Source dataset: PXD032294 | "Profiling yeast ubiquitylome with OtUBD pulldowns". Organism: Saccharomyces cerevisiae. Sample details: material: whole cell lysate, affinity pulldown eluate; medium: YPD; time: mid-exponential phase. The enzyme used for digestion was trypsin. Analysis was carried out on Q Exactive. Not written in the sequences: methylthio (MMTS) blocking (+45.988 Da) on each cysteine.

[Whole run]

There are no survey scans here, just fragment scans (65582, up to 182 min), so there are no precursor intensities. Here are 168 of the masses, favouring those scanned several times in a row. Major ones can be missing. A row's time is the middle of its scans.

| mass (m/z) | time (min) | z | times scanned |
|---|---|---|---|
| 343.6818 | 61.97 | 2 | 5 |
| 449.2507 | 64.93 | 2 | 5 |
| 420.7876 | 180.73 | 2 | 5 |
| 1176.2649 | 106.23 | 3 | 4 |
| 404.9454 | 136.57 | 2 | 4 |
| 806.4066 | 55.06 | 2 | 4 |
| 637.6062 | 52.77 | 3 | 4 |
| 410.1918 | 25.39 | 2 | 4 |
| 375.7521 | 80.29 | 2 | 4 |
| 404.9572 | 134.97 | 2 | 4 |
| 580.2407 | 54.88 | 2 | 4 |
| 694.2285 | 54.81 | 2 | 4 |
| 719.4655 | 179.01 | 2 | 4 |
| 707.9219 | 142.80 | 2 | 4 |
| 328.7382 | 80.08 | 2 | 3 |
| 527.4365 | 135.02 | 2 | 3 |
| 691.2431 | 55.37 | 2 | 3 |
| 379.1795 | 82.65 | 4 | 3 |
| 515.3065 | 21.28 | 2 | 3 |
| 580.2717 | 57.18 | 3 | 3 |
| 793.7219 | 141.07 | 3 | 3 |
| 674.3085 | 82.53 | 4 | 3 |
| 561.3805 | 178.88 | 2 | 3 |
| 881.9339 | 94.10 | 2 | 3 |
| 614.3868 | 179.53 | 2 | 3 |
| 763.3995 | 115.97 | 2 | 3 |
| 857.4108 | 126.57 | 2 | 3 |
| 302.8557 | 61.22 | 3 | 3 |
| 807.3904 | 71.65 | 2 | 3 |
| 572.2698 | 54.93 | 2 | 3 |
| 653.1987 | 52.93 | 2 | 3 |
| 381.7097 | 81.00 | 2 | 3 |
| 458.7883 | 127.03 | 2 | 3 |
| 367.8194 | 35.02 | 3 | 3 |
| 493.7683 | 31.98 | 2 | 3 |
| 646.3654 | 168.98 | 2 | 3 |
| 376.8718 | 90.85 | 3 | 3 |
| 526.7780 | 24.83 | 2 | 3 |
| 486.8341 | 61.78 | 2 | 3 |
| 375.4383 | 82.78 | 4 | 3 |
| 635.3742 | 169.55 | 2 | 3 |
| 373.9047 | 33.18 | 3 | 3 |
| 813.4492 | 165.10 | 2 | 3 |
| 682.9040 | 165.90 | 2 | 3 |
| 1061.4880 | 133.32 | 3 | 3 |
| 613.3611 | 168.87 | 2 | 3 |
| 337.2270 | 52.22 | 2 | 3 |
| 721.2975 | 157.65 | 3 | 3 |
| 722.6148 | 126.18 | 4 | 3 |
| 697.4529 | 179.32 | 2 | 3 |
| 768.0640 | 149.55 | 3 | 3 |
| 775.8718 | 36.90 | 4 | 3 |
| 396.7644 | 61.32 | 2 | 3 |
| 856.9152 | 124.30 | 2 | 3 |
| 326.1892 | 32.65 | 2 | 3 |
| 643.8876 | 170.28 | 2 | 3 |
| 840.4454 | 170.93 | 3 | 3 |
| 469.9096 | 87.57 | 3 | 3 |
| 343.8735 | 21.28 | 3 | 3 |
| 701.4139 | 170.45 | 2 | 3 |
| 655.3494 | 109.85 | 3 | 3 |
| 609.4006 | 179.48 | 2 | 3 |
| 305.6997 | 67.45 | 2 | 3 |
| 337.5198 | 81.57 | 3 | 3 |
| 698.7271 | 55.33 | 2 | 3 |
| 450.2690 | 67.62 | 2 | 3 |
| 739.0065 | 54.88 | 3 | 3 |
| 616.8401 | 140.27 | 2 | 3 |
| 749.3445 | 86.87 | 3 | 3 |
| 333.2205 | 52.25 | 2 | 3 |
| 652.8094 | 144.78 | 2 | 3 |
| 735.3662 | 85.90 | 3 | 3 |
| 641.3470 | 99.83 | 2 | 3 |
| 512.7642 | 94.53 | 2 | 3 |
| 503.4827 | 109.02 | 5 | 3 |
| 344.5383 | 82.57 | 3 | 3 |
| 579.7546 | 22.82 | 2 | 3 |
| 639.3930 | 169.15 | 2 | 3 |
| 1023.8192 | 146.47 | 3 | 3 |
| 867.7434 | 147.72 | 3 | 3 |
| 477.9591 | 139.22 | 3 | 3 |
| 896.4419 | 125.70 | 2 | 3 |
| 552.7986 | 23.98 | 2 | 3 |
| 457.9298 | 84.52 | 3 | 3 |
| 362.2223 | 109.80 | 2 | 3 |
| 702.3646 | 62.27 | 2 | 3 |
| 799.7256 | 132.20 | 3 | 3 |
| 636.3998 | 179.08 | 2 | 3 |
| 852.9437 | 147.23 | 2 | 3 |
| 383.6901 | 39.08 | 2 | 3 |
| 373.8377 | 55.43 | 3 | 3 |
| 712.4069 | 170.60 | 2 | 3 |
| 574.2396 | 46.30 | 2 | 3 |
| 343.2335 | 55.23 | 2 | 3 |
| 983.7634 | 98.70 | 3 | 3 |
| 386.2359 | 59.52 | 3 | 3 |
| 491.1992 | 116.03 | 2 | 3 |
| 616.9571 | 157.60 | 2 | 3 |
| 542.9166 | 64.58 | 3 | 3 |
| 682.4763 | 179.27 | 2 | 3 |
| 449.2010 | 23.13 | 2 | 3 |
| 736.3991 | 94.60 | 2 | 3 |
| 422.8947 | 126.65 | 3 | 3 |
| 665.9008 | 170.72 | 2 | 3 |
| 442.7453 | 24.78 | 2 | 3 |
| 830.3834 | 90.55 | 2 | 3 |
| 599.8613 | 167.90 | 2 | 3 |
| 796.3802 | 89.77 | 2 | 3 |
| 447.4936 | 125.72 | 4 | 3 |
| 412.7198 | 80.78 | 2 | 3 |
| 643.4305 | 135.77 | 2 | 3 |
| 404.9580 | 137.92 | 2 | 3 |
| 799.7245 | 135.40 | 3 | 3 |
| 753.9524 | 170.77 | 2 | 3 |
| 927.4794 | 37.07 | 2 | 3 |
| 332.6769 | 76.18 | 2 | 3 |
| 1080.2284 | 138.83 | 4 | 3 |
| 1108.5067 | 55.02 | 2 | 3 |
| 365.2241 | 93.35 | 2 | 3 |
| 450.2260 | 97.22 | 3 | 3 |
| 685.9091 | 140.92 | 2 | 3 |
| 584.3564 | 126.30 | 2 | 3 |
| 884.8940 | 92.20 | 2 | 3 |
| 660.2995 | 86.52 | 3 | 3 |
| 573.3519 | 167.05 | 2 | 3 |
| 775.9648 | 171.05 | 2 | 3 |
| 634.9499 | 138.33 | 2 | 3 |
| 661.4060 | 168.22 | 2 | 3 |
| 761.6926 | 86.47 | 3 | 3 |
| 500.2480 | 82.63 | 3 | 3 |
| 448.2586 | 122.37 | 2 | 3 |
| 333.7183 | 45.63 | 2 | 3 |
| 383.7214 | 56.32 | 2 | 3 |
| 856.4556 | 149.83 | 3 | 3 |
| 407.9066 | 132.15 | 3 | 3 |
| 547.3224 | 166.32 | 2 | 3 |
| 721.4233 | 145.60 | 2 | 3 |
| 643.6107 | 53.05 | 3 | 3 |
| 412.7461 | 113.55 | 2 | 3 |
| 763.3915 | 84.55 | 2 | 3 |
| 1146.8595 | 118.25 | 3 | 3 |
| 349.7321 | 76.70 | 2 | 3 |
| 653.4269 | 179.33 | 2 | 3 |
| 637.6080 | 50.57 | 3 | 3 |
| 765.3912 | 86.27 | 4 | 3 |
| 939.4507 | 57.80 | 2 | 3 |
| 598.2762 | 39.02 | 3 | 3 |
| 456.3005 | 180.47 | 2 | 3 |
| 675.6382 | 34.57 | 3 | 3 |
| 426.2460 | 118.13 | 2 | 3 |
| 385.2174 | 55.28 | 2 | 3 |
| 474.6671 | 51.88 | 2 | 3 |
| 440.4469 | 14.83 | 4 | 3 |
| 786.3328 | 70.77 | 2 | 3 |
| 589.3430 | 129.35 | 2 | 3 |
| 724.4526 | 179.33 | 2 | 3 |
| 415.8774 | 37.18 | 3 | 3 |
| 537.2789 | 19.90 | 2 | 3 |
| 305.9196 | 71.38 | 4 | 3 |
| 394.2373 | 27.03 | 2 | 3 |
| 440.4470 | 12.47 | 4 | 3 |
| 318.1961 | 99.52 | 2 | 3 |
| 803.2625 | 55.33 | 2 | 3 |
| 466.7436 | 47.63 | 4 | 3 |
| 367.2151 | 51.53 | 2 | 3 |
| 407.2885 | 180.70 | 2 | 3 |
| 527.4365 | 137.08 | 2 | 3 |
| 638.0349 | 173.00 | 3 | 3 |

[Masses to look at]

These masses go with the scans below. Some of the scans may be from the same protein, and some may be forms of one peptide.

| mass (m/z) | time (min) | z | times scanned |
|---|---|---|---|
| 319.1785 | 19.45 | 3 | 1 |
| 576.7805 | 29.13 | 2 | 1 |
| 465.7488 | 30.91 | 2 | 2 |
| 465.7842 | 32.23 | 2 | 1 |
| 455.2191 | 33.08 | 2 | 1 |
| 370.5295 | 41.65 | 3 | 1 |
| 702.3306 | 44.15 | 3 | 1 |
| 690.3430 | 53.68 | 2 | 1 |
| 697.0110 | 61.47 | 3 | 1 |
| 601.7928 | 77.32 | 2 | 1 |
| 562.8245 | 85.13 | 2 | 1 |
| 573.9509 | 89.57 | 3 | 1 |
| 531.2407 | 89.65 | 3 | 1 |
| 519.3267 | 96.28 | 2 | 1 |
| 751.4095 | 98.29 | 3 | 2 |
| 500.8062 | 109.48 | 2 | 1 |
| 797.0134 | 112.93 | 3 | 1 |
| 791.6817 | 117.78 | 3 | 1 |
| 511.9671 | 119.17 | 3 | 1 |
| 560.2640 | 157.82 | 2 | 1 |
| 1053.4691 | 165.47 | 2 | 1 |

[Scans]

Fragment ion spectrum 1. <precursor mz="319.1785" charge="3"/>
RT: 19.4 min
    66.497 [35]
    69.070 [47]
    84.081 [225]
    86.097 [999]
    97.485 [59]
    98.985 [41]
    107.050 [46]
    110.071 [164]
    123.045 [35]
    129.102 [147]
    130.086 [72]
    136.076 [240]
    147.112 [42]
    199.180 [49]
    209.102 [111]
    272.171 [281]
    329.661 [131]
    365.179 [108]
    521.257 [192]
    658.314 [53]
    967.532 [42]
Candidate: IIAHGESTK - very high
Source protein: Protein ECM25 (ECM25, P32525)
Ion assignments:
ion	m/z
imm. K-NH3	84.081
imm. L/I	86.097
imm. H	110.071
y1-H2O	129.102
y1-NH3	130.086
y1	147.112
a2	199.180
internal-AH	209.102
y6(2+)	329.661
y7(2+)	365.179
y5	521.257
y6	658.314

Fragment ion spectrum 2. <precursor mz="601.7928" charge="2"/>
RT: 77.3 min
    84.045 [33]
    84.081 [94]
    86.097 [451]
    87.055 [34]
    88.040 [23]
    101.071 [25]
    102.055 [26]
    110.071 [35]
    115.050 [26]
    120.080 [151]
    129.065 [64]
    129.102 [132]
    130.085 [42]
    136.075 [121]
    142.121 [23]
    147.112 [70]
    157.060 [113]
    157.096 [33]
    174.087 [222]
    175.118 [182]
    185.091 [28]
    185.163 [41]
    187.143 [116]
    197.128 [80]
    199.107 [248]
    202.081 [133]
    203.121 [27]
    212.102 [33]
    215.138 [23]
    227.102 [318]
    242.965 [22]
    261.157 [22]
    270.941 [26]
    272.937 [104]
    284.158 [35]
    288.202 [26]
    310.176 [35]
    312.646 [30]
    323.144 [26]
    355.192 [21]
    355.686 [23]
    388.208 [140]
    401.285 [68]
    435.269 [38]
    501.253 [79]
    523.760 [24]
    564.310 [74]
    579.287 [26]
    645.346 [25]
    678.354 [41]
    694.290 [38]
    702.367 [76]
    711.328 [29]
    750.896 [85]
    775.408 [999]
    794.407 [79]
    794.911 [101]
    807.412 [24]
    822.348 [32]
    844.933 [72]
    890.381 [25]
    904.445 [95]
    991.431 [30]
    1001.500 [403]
Candidate: NSPEPNEFLR - very high
Source protein: AP-3 complex subunit delta (APL5, Q08951)
Ion assignments:
ion	m/z
imm. E-H2O	84.045
imm. L/I	86.097
a1	87.055
imm. E	102.055
imm. F	120.080
internal-SP-CO	157.096
a2	174.087
y1	175.118
internal-SP	185.091
internal-PE-CO	199.107
b2	202.081
internal-PN	212.102
internal-PE	227.102
internal-FL	261.157
y2	288.202
y6(2+)	388.208
y3	435.269
y8(2+)	501.253
y4	564.310
y5	678.354
y6	775.408
y7	904.445
y8	1001.500

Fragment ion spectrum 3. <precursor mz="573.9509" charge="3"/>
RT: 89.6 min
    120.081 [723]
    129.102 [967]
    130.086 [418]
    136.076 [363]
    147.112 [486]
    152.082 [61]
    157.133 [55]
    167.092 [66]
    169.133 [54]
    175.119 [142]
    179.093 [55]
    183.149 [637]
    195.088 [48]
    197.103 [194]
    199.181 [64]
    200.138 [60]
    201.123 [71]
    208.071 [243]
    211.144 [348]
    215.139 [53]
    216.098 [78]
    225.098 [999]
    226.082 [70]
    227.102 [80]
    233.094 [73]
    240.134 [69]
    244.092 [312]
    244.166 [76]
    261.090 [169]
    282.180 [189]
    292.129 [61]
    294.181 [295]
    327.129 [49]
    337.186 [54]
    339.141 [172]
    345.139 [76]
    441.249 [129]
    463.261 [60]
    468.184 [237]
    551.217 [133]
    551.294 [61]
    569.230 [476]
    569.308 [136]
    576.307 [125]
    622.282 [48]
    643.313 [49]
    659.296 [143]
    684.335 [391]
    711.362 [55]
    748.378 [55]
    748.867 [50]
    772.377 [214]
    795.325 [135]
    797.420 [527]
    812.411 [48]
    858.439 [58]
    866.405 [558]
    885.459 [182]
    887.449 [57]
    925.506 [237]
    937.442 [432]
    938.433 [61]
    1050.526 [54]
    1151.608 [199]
Candidate: SHNETPEKLDQFFK - very high
Source protein: AP-3 complex subunit delta (APL5, Q08951)
Ion assignments:
ion	m/z
imm. F	120.081
y1-H2O	129.102
y1-NH3	130.086
y1	147.112
a2	197.103
internal-NE-CO	216.098
b2	225.098
b4-NH3(2+)	226.082
internal-PE	227.102
internal-NE	244.092
y2	294.181
internal-NET-H2O	327.129
b3	339.141
internal-NET	345.139
y3	441.249
y7(2+)	463.261
b4	468.184
b5-H2O	551.217
y4-H2O	551.294
b5	569.230
y4	569.308
y9(2+)	576.307
y5	684.335
internal-PEKLDQ	711.362
y12(2+)	748.378
b7	795.325
y6	797.420
y7	925.506
y9	1151.608

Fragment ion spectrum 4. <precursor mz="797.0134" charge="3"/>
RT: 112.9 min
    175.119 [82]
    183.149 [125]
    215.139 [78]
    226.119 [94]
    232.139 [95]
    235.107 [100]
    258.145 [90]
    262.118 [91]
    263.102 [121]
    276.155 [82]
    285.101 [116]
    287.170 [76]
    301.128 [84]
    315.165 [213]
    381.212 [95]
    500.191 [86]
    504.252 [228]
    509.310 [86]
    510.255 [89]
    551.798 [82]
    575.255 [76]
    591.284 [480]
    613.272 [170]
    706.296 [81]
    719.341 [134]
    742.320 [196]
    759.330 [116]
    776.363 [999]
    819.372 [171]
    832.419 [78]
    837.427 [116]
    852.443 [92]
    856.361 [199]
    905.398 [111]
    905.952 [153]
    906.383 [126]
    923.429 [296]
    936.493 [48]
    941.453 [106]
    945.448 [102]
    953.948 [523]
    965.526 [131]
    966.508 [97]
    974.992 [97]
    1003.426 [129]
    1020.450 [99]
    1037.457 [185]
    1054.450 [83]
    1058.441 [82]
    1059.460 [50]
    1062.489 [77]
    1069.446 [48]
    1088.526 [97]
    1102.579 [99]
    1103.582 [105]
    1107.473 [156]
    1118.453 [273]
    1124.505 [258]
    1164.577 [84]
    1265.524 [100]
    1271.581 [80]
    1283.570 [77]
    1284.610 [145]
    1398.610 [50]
Candidate: M(+15.99)HSQLENFDFSNFGQSSNAGR - very high
Source protein: AP-3 complex subunit delta (APL5, Q08951)
Ion assignments:
ion	m/z
y1	175.119
y2	232.139
internal-FS	235.107
internal-NF	262.118
internal-FD	263.102
b2	285.101
b4	500.191
y5	504.252
y6	591.284
b5	613.272
y7	719.341
b6	742.320
y8-NH3	759.330
y8	776.363
b7	856.361
y9	923.429
b8	1003.426
y10-NH3	1020.450
b9-CH4SO	1054.450
y11-NH3	1107.473
b9	1118.453
y11	1124.505
b10	1265.524
y12	1271.581
Probable second peptide in the scan: VSGAVYHGGDDLIHLQTIAYEK (3+), giving y2 276.155, b4 315.165, y4 510.255, y7 852.443, y8 965.526, y9 1102.579, b13 1284.610

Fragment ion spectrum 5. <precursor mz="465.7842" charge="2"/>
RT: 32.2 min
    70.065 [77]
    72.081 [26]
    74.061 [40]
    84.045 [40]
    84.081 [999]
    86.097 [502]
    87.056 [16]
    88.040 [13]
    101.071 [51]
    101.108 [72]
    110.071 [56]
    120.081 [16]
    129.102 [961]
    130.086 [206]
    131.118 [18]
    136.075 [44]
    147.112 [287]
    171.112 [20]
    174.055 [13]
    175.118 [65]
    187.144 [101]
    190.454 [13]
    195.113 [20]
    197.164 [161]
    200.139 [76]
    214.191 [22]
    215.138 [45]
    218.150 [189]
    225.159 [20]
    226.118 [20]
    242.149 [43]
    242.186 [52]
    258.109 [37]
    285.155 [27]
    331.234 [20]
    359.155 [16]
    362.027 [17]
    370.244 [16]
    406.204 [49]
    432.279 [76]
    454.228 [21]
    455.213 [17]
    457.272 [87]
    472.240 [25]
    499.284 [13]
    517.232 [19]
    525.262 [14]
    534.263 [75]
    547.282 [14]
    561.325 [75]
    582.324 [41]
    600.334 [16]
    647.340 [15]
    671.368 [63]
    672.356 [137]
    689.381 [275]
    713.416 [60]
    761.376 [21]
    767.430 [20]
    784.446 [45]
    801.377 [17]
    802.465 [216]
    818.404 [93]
Candidate: KIQETLAK - very high
Source protein: Mitochondrial import receptor subunit TOM70 (TOM70, P07213)
Ion assignments:
ion	m/z
imm. T	74.061
imm. E-H2O	84.045
imm. K-NH3	84.081
imm. L/I	86.097
imm. Q	101.071
a1	101.108
y1-H2O	129.102
y1-NH3	130.086
y1	147.112
internal-TL-CO	187.144
y2-H2O	200.139
a2	214.191
internal-TL	215.138
y2	218.150
b2-NH3	225.159
internal-IQ	242.149
b2	242.186
internal-QE	258.109
y3	331.234
internal-QET	359.155
b3	370.244
y4	432.279
p-NH3(2+)	457.272
internal-IQET	472.240
b4	499.284
y5	561.325
b5-H2O	582.324
b5	600.334
y6-H2O	671.368
y6-NH3	672.356
y6	689.381
b6	713.416
b7-NH3	767.430
y7	802.465
Probable second peptide in the scan: IGNLQSGSR (2+), giving b2 171.112, y1 175.118, b3 285.155, y4 406.204, y5 534.263, y8 818.404

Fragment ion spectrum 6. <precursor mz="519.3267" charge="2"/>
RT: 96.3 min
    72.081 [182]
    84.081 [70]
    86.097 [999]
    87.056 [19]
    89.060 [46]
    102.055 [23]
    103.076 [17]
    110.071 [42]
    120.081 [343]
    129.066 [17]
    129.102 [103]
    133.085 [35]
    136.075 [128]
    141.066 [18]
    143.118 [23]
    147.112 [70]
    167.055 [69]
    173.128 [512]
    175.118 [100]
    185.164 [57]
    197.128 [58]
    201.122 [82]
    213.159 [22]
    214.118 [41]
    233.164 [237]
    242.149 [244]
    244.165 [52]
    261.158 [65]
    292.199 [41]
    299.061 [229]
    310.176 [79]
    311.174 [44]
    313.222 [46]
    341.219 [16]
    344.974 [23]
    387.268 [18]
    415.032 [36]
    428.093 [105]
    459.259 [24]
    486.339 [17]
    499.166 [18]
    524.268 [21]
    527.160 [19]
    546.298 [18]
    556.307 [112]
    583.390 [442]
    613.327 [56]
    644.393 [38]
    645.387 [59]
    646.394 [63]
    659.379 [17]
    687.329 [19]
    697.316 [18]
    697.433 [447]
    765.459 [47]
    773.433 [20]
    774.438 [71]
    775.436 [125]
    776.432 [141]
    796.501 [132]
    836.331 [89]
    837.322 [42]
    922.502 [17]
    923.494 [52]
Candidate: AGLVNPVLVR - very high
Source protein: ATP-dependent RNA helicase DBP10 (DBP10, Q12389)
Ion assignments:
ion	m/z
imm. V	72.081
imm. L/I	86.097
imm. N	87.056
b2	129.066
y1	175.118
internal-LV-CO	185.164
internal-PV	197.128
internal-LV	213.159
internal-VN	214.118
b3	242.149
y5(2+)	292.199
a4	313.222
b4	341.219
y3	387.268
y4	486.339
y5	583.390
y6	697.433
y7	796.501

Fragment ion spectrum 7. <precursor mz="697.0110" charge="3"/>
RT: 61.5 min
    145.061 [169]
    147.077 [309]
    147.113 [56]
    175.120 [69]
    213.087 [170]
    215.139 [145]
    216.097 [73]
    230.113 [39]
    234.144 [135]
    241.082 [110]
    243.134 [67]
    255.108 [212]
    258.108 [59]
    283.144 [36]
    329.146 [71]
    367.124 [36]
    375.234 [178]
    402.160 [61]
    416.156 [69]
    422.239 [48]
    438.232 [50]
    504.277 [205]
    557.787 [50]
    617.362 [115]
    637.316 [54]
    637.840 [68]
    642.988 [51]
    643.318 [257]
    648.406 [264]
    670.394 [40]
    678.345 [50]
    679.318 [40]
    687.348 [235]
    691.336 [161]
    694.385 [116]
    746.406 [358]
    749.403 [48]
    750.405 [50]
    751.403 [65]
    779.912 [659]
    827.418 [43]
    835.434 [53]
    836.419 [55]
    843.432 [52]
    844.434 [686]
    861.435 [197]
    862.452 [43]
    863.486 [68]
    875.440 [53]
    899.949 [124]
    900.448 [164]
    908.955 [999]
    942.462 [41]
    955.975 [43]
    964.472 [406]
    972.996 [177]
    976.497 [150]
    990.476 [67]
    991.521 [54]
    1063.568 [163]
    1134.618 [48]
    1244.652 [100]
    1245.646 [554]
Candidate: GSQEEGNLRKEDELELSR - very high
Source protein: AP-3 complex subunit delta (APL5, Q08951)
Ion assignments:
ion	m/z
b2	145.061
y1	175.120
internal-EL-CO	215.139
internal-SQ	216.097
internal-QE-CO	230.113
internal-EL	243.134
b3-H2O	255.108
internal-QE	258.108
y3	375.234
b4	402.160
y4	504.277
y5	617.362
y10(2+)	637.840
p-NH3(3+)	691.336
y11(2+)	694.385
y6	746.406
y12(2+)	751.403
y13(2+)	779.912
y14-H2O(2+)	835.434
y7-H2O	843.432
y14(2+)	844.434
y7	861.435
y15-H2O(2+)	899.949
y15-NH3(2+)	900.448
y15(2+)	908.955
y16-NH3(2+)	964.472
y16(2+)	972.996
y8	990.476

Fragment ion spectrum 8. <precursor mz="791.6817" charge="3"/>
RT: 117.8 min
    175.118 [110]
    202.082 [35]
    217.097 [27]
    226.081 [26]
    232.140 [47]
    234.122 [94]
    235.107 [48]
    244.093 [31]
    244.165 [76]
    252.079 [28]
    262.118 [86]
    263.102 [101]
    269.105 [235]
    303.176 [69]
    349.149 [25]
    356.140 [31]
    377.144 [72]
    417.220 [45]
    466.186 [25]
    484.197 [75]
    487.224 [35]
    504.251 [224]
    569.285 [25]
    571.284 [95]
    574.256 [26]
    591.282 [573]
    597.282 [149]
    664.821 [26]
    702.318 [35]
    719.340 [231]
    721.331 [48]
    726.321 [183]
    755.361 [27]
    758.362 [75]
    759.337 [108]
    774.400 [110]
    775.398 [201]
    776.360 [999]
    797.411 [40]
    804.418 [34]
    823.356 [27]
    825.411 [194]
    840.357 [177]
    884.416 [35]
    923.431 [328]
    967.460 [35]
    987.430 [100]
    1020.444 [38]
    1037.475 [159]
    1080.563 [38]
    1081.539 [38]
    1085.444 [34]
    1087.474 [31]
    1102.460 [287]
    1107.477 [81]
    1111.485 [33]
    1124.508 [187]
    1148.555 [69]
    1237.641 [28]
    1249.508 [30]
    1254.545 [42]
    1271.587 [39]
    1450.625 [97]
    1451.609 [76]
Compared with scan 4, the neutral mass is about 16.00 Da lighter. Shared peaks include that scan's y2, y5, y6, y7, y8, y9, y11 and y12. Moved by the same mass: that scan's b2 to 269.105, b4 to 484.197, b5 to 597.282, b6 to 726.321, b7 to 840.357.
Candidate: MHSQLENFDFSNFGQSSNAGR - very high
Source protein: AP-3 complex subunit delta (APL5, Q08951)
Ion assignments:
ion	m/z
y1	175.118
internal-SN	202.082
internal-FS-H2O	217.097
internal-EN-H2O	226.081
y2	232.140
internal-NF-CO	234.122
internal-FS	235.107
internal-EN	244.093
internal-NF	262.118
internal-FD	263.102
b2	269.105
y3	303.176
internal-FSN	349.149
b3	356.140
internal-NFD	377.144
y4	417.220
b4-H2O	466.186
b4	484.197
y5-NH3	487.224
y5	504.251
a5	569.285
y6-NH3	574.256
y6	591.282
b5	597.282
y7-NH3	702.318
y7	719.340
b6	726.321
y8-H2O	758.362
y8-NH3	759.337
y8	776.360
b7	840.357
y9	923.431
b8	987.430
y10-NH3	1020.444
y10	1037.475
b9-NH3	1085.444
b9	1102.460
y11-NH3	1107.477
y11	1124.508
b10	1249.508
y12-NH3	1254.545
y12	1271.587

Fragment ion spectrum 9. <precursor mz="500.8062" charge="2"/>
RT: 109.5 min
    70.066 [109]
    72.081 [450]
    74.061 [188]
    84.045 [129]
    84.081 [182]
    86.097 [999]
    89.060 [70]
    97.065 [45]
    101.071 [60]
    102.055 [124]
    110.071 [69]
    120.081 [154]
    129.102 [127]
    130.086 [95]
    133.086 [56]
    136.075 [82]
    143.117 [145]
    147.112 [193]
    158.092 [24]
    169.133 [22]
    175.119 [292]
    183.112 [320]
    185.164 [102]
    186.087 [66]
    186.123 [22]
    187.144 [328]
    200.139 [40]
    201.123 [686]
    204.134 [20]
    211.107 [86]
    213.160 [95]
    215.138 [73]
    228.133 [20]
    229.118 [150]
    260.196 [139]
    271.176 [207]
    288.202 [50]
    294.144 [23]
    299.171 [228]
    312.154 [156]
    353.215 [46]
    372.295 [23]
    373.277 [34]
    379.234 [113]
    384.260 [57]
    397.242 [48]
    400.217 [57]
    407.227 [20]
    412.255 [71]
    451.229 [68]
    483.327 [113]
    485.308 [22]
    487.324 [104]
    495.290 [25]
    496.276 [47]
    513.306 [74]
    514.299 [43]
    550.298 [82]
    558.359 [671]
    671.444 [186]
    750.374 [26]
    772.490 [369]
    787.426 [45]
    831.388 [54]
Candidate: EVTIANIIK - very high
Source protein: AP-3 complex subunit delta (APL5, Q08951)
Ion assignments:
ion	m/z
imm. V	72.081
imm. T	74.061
imm. E-H2O	84.045
imm. K-NH3	84.081
imm. L/I	86.097
a1	102.055
y1-H2O	129.102
y1-NH3	130.086
y1	147.112
internal-AN-CO	158.092
internal-AN	186.087
internal-TI-CO	187.144
internal-NI-CO	200.139
a2	201.123
b2-H2O	211.107
internal-TI	215.138
internal-NI	228.133
b2	229.118
y2	260.196
internal-IAN	299.171
b3-H2O	312.154
y3	373.277
internal-TIAN	400.217
internal-IANI	412.255
y4	487.324
b5-H2O	496.276
y5	558.359
y6	671.444
y7	772.490

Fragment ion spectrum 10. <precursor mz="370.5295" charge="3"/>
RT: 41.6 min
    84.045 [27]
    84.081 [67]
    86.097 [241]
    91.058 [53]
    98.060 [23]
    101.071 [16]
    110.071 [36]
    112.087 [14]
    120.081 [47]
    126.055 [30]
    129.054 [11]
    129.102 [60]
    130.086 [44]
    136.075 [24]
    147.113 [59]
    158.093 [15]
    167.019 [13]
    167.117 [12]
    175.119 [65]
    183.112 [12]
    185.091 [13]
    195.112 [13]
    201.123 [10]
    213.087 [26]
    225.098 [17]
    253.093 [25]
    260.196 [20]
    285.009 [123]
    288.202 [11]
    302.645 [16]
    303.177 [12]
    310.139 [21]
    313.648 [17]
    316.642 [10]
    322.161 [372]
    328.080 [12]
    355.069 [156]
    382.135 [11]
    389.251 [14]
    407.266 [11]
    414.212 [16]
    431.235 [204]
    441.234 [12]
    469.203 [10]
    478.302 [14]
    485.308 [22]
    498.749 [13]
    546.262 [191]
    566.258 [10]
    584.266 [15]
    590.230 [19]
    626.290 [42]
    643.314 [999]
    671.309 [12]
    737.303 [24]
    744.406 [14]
Candidate: LDHEHAFIK - very high
Source protein: Coatomer subunit epsilon (SEC28, P40509)
Ion assignments:
ion	m/z
imm. E-H2O	84.045
imm. K-NH3	84.081
imm. L/I	86.097
imm. H	110.071
imm. F	120.081
y1-H2O	129.102
y1-NH3	130.086
y1	147.113
a2	201.123
y2	260.196
b5(2+)	316.642
y3-H2O	389.251
y3	407.266
y7(2+)	441.234
y4	478.302
y8(2+)	498.749
y6	744.406

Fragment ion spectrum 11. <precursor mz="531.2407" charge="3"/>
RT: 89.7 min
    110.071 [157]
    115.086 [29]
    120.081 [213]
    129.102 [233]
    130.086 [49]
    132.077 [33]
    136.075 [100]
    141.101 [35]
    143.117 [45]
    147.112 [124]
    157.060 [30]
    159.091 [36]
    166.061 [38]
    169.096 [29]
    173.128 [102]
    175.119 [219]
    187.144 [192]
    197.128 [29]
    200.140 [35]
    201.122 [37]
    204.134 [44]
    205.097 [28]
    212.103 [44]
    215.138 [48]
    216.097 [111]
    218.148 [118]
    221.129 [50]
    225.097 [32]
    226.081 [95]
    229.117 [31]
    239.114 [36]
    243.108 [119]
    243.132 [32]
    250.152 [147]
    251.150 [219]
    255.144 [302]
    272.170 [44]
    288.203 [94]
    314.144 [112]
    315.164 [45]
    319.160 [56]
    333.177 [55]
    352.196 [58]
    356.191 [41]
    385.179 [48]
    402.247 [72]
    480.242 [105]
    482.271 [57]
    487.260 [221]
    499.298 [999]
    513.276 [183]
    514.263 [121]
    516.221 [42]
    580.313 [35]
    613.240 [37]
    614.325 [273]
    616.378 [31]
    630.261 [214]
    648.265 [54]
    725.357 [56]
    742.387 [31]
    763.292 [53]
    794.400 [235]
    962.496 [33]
Candidate: LHTFCDSQDPNLR - high
Source protein: AP-3 complex subunit delta (APL5, Q08951)
Ion assignments:
ion	m/z
imm. H	110.071
imm. F	120.081
y1	175.119
internal-PN	212.103
internal-SQ	216.097
internal-HT	239.114
y4(2+)	250.152
b2	251.150
y2	288.203
b3	352.196
y3	402.247
y4-NH3	482.271
y4	499.298
y5	614.325
b5-H2O	630.261
b5	648.265
y6-NH3	725.357
y6	742.387
b6	763.292

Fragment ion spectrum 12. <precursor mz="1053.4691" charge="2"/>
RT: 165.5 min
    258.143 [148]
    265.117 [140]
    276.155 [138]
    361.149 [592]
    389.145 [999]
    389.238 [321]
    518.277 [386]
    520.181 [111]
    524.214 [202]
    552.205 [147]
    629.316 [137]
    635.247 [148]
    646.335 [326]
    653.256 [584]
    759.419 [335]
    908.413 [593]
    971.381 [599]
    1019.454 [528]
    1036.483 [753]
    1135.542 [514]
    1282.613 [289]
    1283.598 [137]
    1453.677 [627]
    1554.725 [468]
Candidate: (-17.03)-QNYYTGNFVQCLQEIEK - very high
Source protein: Coatomer subunit epsilon (SEC28, P40509)
Ion assignments:
ion	m/z
y2-H2O	258.143
internal-YT	265.117
y2	276.155
a3	361.149
b3	389.145
y3	389.238
y4	518.277
a4	524.214
b4	552.205
y5-NH3	629.316
b5-H2O	635.247
y5	646.335
b5	653.256
y6	759.419
y7	908.413
b8	971.381
y8-NH3	1019.454
y8	1036.483
y9	1135.542
y10	1282.613
y12	1453.677
y13	1554.725

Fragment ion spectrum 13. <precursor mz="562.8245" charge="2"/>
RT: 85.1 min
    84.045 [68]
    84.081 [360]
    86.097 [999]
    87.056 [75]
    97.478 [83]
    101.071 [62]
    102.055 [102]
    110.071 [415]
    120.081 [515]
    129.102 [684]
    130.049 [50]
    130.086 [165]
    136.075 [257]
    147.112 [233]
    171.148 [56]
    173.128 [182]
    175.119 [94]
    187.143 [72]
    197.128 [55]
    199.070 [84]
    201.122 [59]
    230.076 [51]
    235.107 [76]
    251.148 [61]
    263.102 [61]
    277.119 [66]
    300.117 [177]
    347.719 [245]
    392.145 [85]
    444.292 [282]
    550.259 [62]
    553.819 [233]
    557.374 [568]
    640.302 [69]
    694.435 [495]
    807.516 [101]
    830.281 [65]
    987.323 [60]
Candidate: not identified

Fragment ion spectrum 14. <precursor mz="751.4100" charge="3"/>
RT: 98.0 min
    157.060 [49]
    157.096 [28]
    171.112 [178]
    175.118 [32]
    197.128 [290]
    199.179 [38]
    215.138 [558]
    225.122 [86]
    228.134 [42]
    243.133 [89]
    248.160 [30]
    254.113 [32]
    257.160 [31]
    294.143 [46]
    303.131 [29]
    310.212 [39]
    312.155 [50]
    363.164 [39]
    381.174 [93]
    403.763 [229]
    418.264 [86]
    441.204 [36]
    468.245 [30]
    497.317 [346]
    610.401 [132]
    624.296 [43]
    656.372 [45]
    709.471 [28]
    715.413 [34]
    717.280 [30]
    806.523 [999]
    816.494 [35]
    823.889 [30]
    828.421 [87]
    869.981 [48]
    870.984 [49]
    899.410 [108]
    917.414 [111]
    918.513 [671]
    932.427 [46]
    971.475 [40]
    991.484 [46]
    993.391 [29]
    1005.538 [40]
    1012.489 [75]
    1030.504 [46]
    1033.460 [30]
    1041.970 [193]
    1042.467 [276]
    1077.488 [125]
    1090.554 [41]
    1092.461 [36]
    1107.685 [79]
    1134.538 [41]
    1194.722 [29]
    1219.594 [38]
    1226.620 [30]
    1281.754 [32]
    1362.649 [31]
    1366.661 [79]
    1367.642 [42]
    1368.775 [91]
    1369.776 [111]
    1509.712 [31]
Candidate: EISSPPSSVSSSSTIPVLPKPR - very high
Source protein: Protein ECM25 (ECM25, P32525)
Ion assignments:
ion	m/z
y1	175.118
internal-PV	197.128
a2	215.138
b2-H2O	225.122
b2	243.133
internal-IPV	310.212
b3-H2O	312.155
y7(2+)	403.763
internal-PPSSV	468.245
y4	497.317
y5	610.401
y6	709.471
y7	806.523
y17(2+)	869.981
y18(2+)	918.513
b10	971.475
y20(2+)	1005.538
y10	1107.685
y11	1194.722
y12	1281.754
y13	1368.775
y13+i	1369.776

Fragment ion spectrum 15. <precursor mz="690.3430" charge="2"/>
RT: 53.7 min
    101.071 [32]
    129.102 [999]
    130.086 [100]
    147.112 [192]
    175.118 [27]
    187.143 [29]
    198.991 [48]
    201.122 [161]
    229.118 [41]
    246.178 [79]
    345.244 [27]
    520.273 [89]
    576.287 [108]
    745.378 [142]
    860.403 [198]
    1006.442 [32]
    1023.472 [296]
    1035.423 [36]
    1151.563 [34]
Candidate: DLKYDGNNDVVK - very high
Source protein: AP-3 complex subunit delta (APL5, Q08951)
Ion assignments:
ion	m/z
y1-H2O	129.102
y1-NH3	130.086
y1	147.112
a2	201.122
b2	229.118
y2	246.178
y3	345.244
b4	520.273
y10(2+)	576.287
y7	745.378
y8	860.403
y9-NH3	1006.442
y9	1023.472
b9	1035.423
y10	1151.563

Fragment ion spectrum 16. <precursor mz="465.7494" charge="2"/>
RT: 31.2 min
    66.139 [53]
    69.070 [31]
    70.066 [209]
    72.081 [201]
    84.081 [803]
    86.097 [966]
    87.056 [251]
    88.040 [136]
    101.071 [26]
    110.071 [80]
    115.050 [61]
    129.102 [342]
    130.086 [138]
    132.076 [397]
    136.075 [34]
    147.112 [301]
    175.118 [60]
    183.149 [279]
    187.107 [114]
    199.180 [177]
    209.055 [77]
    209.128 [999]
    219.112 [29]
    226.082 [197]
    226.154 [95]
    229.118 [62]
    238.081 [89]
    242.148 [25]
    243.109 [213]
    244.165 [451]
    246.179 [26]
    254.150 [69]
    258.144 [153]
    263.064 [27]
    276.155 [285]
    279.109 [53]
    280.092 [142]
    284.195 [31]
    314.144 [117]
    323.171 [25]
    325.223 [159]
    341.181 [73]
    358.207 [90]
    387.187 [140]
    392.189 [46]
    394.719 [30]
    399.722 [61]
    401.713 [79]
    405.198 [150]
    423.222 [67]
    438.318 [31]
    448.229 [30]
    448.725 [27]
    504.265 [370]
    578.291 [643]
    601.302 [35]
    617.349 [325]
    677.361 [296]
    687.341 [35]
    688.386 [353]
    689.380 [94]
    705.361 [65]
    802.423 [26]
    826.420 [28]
Candidate: NQAIVEEK - very high
Source protein: Mitochondrial import receptor subunit TOM22 (TOM22, P49334)
Ion assignments:
ion	m/z
imm. V	72.081
imm. K-NH3	84.081
imm. L/I	86.097
a1	87.056
imm. Q	101.071
y1-H2O	129.102
y1-NH3	130.086
y1	147.112
b2-NH3	226.082
b2	243.109
y2-H2O	258.144
y2	276.155
internal-AIV	284.195
b3	314.144
y3-H2O	387.187
y7-H2O(2+)	399.722
y3	405.198
y4	504.265
y5	617.349
y6	688.386

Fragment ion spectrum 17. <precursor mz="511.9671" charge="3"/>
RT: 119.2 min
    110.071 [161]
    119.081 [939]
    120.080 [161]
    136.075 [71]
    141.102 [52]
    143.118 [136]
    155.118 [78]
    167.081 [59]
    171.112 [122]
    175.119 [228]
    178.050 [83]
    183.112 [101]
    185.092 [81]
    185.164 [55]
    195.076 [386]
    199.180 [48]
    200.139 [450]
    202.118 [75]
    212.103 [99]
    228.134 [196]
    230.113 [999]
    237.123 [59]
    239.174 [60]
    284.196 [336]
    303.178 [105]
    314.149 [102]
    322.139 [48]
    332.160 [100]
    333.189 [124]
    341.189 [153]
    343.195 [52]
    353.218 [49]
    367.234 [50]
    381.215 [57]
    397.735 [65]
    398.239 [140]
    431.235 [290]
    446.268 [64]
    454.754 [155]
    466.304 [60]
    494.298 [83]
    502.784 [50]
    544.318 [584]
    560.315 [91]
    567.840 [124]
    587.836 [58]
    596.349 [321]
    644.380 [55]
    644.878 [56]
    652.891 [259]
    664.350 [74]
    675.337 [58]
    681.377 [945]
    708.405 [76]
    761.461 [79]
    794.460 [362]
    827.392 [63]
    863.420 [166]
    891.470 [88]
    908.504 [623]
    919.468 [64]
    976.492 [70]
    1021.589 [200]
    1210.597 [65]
Candidate: TQLGLLNLHLQQR - very high
Source protein: Coatomer subunit epsilon (SEC28, P40509)
Ion assignments:
ion	m/z
imm. H	110.071
internal-LG-CO	143.118
internal-LG	171.112
y1	175.119
internal-LN-CO	200.139
a2	202.118
b2-H2O	212.103
internal-LN	228.134
b2	230.113
internal-LGL	284.196
y2	303.178
y5(2+)	341.189
b3	343.195
y6(2+)	397.735
internal-GLLN	398.239
y3	431.235
y7(2+)	454.754
y8-NH3(2+)	502.784
y4	544.318
y9(2+)	567.840
y10-NH3(2+)	587.836
y10(2+)	596.349
y11-NH3(2+)	644.380
y11-NH3(2+)+i	644.878
y11(2+)	652.891
y5-NH3	664.350
y5	681.377
y12-NH3(2+)	708.405
y6	794.460
y7-NH3	891.470
y7	908.504
y8	1021.589

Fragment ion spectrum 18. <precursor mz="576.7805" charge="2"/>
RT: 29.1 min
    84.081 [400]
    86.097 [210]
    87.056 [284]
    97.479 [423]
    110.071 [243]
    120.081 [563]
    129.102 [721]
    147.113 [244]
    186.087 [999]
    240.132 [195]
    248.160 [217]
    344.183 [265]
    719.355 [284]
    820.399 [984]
Candidate: ANFTAEEKDK - high
Source protein: Mitochondrial import receptor subunit TOM70 (TOM70, P07213)
Ion assignments:
ion	m/z
imm. K-NH3	84.081
imm. N	87.056
imm. F	120.081
y1-H2O	129.102
y1	147.113
b2	186.087
y6	719.355
y7	820.399

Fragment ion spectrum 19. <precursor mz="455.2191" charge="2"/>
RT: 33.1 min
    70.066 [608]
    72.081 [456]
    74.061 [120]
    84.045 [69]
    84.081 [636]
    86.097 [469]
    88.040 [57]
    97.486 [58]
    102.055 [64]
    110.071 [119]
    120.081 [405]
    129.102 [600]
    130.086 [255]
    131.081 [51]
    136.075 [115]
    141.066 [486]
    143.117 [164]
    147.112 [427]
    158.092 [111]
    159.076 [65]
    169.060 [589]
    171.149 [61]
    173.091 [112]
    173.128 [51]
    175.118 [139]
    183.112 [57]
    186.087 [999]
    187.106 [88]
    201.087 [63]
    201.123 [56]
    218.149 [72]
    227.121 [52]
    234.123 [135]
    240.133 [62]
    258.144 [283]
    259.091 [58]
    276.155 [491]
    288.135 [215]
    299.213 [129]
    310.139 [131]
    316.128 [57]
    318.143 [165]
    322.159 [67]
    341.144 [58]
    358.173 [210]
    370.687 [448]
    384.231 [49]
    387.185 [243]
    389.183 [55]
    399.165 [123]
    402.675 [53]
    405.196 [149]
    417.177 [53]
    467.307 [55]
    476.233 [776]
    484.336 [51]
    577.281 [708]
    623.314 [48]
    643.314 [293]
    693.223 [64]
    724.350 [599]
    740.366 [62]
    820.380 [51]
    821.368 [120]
Against scan 18, this peptide measures about 243.12 Da lighter. Shared peaks include that scan's b2 and y1. Moved by the same mass: that scan's y6 to 476.233 (y4 here), y7 to 577.281 (y5 here).
Candidate: ANFTAEEK - very high
Source protein: Mitochondrial import receptor subunit TOM70 (TOM70, P07213)
Ion assignments:
ion	m/z
imm. T	74.061
imm. E-H2O	84.045
imm. K-NH3	84.081
imm. E	102.055
imm. F	120.081
y1-H2O	129.102
y1-NH3	130.086
y1	147.112
a2	158.092
b2-NH3	169.060
internal-TA	173.091
b2	186.087
internal-AE	201.087
y2-H2O	258.144
internal-EE	259.091
y2	276.155
b3-NH3	316.128
y3-H2O	387.185
y3	405.196
b4-NH3	417.177
y4	476.233
y5	577.281
y6	724.350
y7-H2O	820.380
y7-NH3	821.368

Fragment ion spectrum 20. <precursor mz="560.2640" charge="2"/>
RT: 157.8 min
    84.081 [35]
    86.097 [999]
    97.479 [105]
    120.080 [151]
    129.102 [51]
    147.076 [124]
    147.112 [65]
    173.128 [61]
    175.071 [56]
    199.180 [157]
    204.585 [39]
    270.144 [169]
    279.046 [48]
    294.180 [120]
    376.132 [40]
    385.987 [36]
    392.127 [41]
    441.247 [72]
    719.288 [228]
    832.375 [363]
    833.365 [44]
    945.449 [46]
Candidate: SSIICEFFK - very high
Source protein: Glycerol-3-phosphate dehydrogenase, mitochondrial (GUT2, P32191)
Ion assignments:
ion	m/z
imm. K-NH3	84.081
imm. L/I	86.097
imm. F	120.080
y1-H2O	129.102
a2	147.076
y1	147.112
b2	175.071
b3-H2O	270.144
internal-CE	279.046
y2	294.180
internal-ICE	392.127
y3	441.247
y5	719.288
y6	832.375
y7	945.449

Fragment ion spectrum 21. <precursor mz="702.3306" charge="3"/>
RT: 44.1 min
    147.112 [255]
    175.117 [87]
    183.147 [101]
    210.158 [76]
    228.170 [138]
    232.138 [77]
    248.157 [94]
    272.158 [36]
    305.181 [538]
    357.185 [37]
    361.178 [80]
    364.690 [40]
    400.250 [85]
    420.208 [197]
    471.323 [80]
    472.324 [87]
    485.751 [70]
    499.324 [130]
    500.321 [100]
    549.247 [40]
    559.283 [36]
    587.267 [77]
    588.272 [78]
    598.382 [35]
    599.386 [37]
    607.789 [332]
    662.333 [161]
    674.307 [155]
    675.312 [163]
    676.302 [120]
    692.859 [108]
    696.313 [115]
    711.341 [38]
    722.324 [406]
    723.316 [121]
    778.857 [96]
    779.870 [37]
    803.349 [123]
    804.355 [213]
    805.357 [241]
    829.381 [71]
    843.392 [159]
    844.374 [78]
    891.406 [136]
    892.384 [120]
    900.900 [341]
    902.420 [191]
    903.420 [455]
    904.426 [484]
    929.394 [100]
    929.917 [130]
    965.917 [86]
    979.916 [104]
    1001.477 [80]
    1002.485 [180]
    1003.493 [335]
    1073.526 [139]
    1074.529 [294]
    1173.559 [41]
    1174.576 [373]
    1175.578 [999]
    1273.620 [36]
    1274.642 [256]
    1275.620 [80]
Candidate: RAESQRLEEDNDLEDGTK - very high
Source protein: Valine amino-acid permease (BAP3, P41815)
Ion assignments:
ion	m/z
y1	147.112
y2	248.157
y3	305.181
b3	357.185
b6(2+)	364.690
y4	420.208
b8(2+)	485.751
y5	549.247
b10(2+)	607.789
y6	662.333
p-H2O(3+)	696.313
b6-NH3	711.341
b12(2+)	722.324
b13(2+)	778.857
b14(2+)	843.392
y8	891.406
b15-NH3(2+)	892.384
b15(2+)	900.900
y17-H2O(2+)	965.917

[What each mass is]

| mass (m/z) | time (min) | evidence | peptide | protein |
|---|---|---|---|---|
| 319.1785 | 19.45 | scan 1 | IIAHGESTK | ECM25 |
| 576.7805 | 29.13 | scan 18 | ANFTAEEKDK | TOM70 |
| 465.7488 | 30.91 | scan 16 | NQAIVEEK | TOM22 |
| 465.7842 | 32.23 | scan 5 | KIQETLAK | TOM70 |
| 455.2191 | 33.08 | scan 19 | ANFTAEEK | TOM70 |
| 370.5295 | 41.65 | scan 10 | LDHEHAFIK | SEC28 |
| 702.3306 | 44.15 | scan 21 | RAESQRLEEDNDLEDGTK | BAP3 |
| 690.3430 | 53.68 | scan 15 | DLKYDGNNDVVK | APL5 |
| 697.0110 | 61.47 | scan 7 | GSQEEGNLRKEDELELSR | APL5 |
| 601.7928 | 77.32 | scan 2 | NSPEPNEFLR | APL5 |
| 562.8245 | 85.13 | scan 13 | no label | - |
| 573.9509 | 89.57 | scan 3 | SHNETPEKLDQFFK | APL5 |
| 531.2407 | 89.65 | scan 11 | LHTFCDSQDPNLR | APL5 |
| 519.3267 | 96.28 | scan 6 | AGLVNPVLVR | DBP10 |
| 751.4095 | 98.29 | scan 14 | EISSPPSSVSSSSTIPVLPKPR | ECM25 |
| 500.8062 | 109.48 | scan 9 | EVTIANIIK | APL5 |
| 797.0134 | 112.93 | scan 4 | M(+15.99)HSQLENFDFSNFGQSSNAGR | APL5 |
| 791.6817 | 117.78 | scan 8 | MHSQLENFDFSNFGQSSNAGR | APL5 |
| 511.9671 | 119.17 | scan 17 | TQLGLLNLHLQQR | SEC28 |
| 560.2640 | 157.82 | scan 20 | SSIICEFFK | GUT2 |
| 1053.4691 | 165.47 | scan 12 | (-17.03)-QNYYTGNFVQCLQEIEK | SEC28 |

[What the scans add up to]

- Scans 1 and 14: 2 peptides of Protein ECM25 (ECM25, P32525). These scans cover residues 306-314 and 361-382 of its 599 residues.
- Scans 2, 3, 4, 7, 8, 9, 11 and 15: 7 peptides of AP-3 complex subunit delta (APL5, Q08951). These scans cover residues 36-49, 131-142, 319-331, 489-497, 835-873 and 917-926 of its 932 residues.
- Scans 5, 18 and 19: 3 peptides of Mitochondrial import receptor subunit TOM70 (TOM70, P07213). These scans cover residues 88-97 and 603-610 of its 617 residues.
- Scans 10, 12 and 17: 3 peptides of Coatomer subunit epsilon (SEC28, P40509). These scans cover residues 8-24, 199-211 and 268-276 of its 296 residues.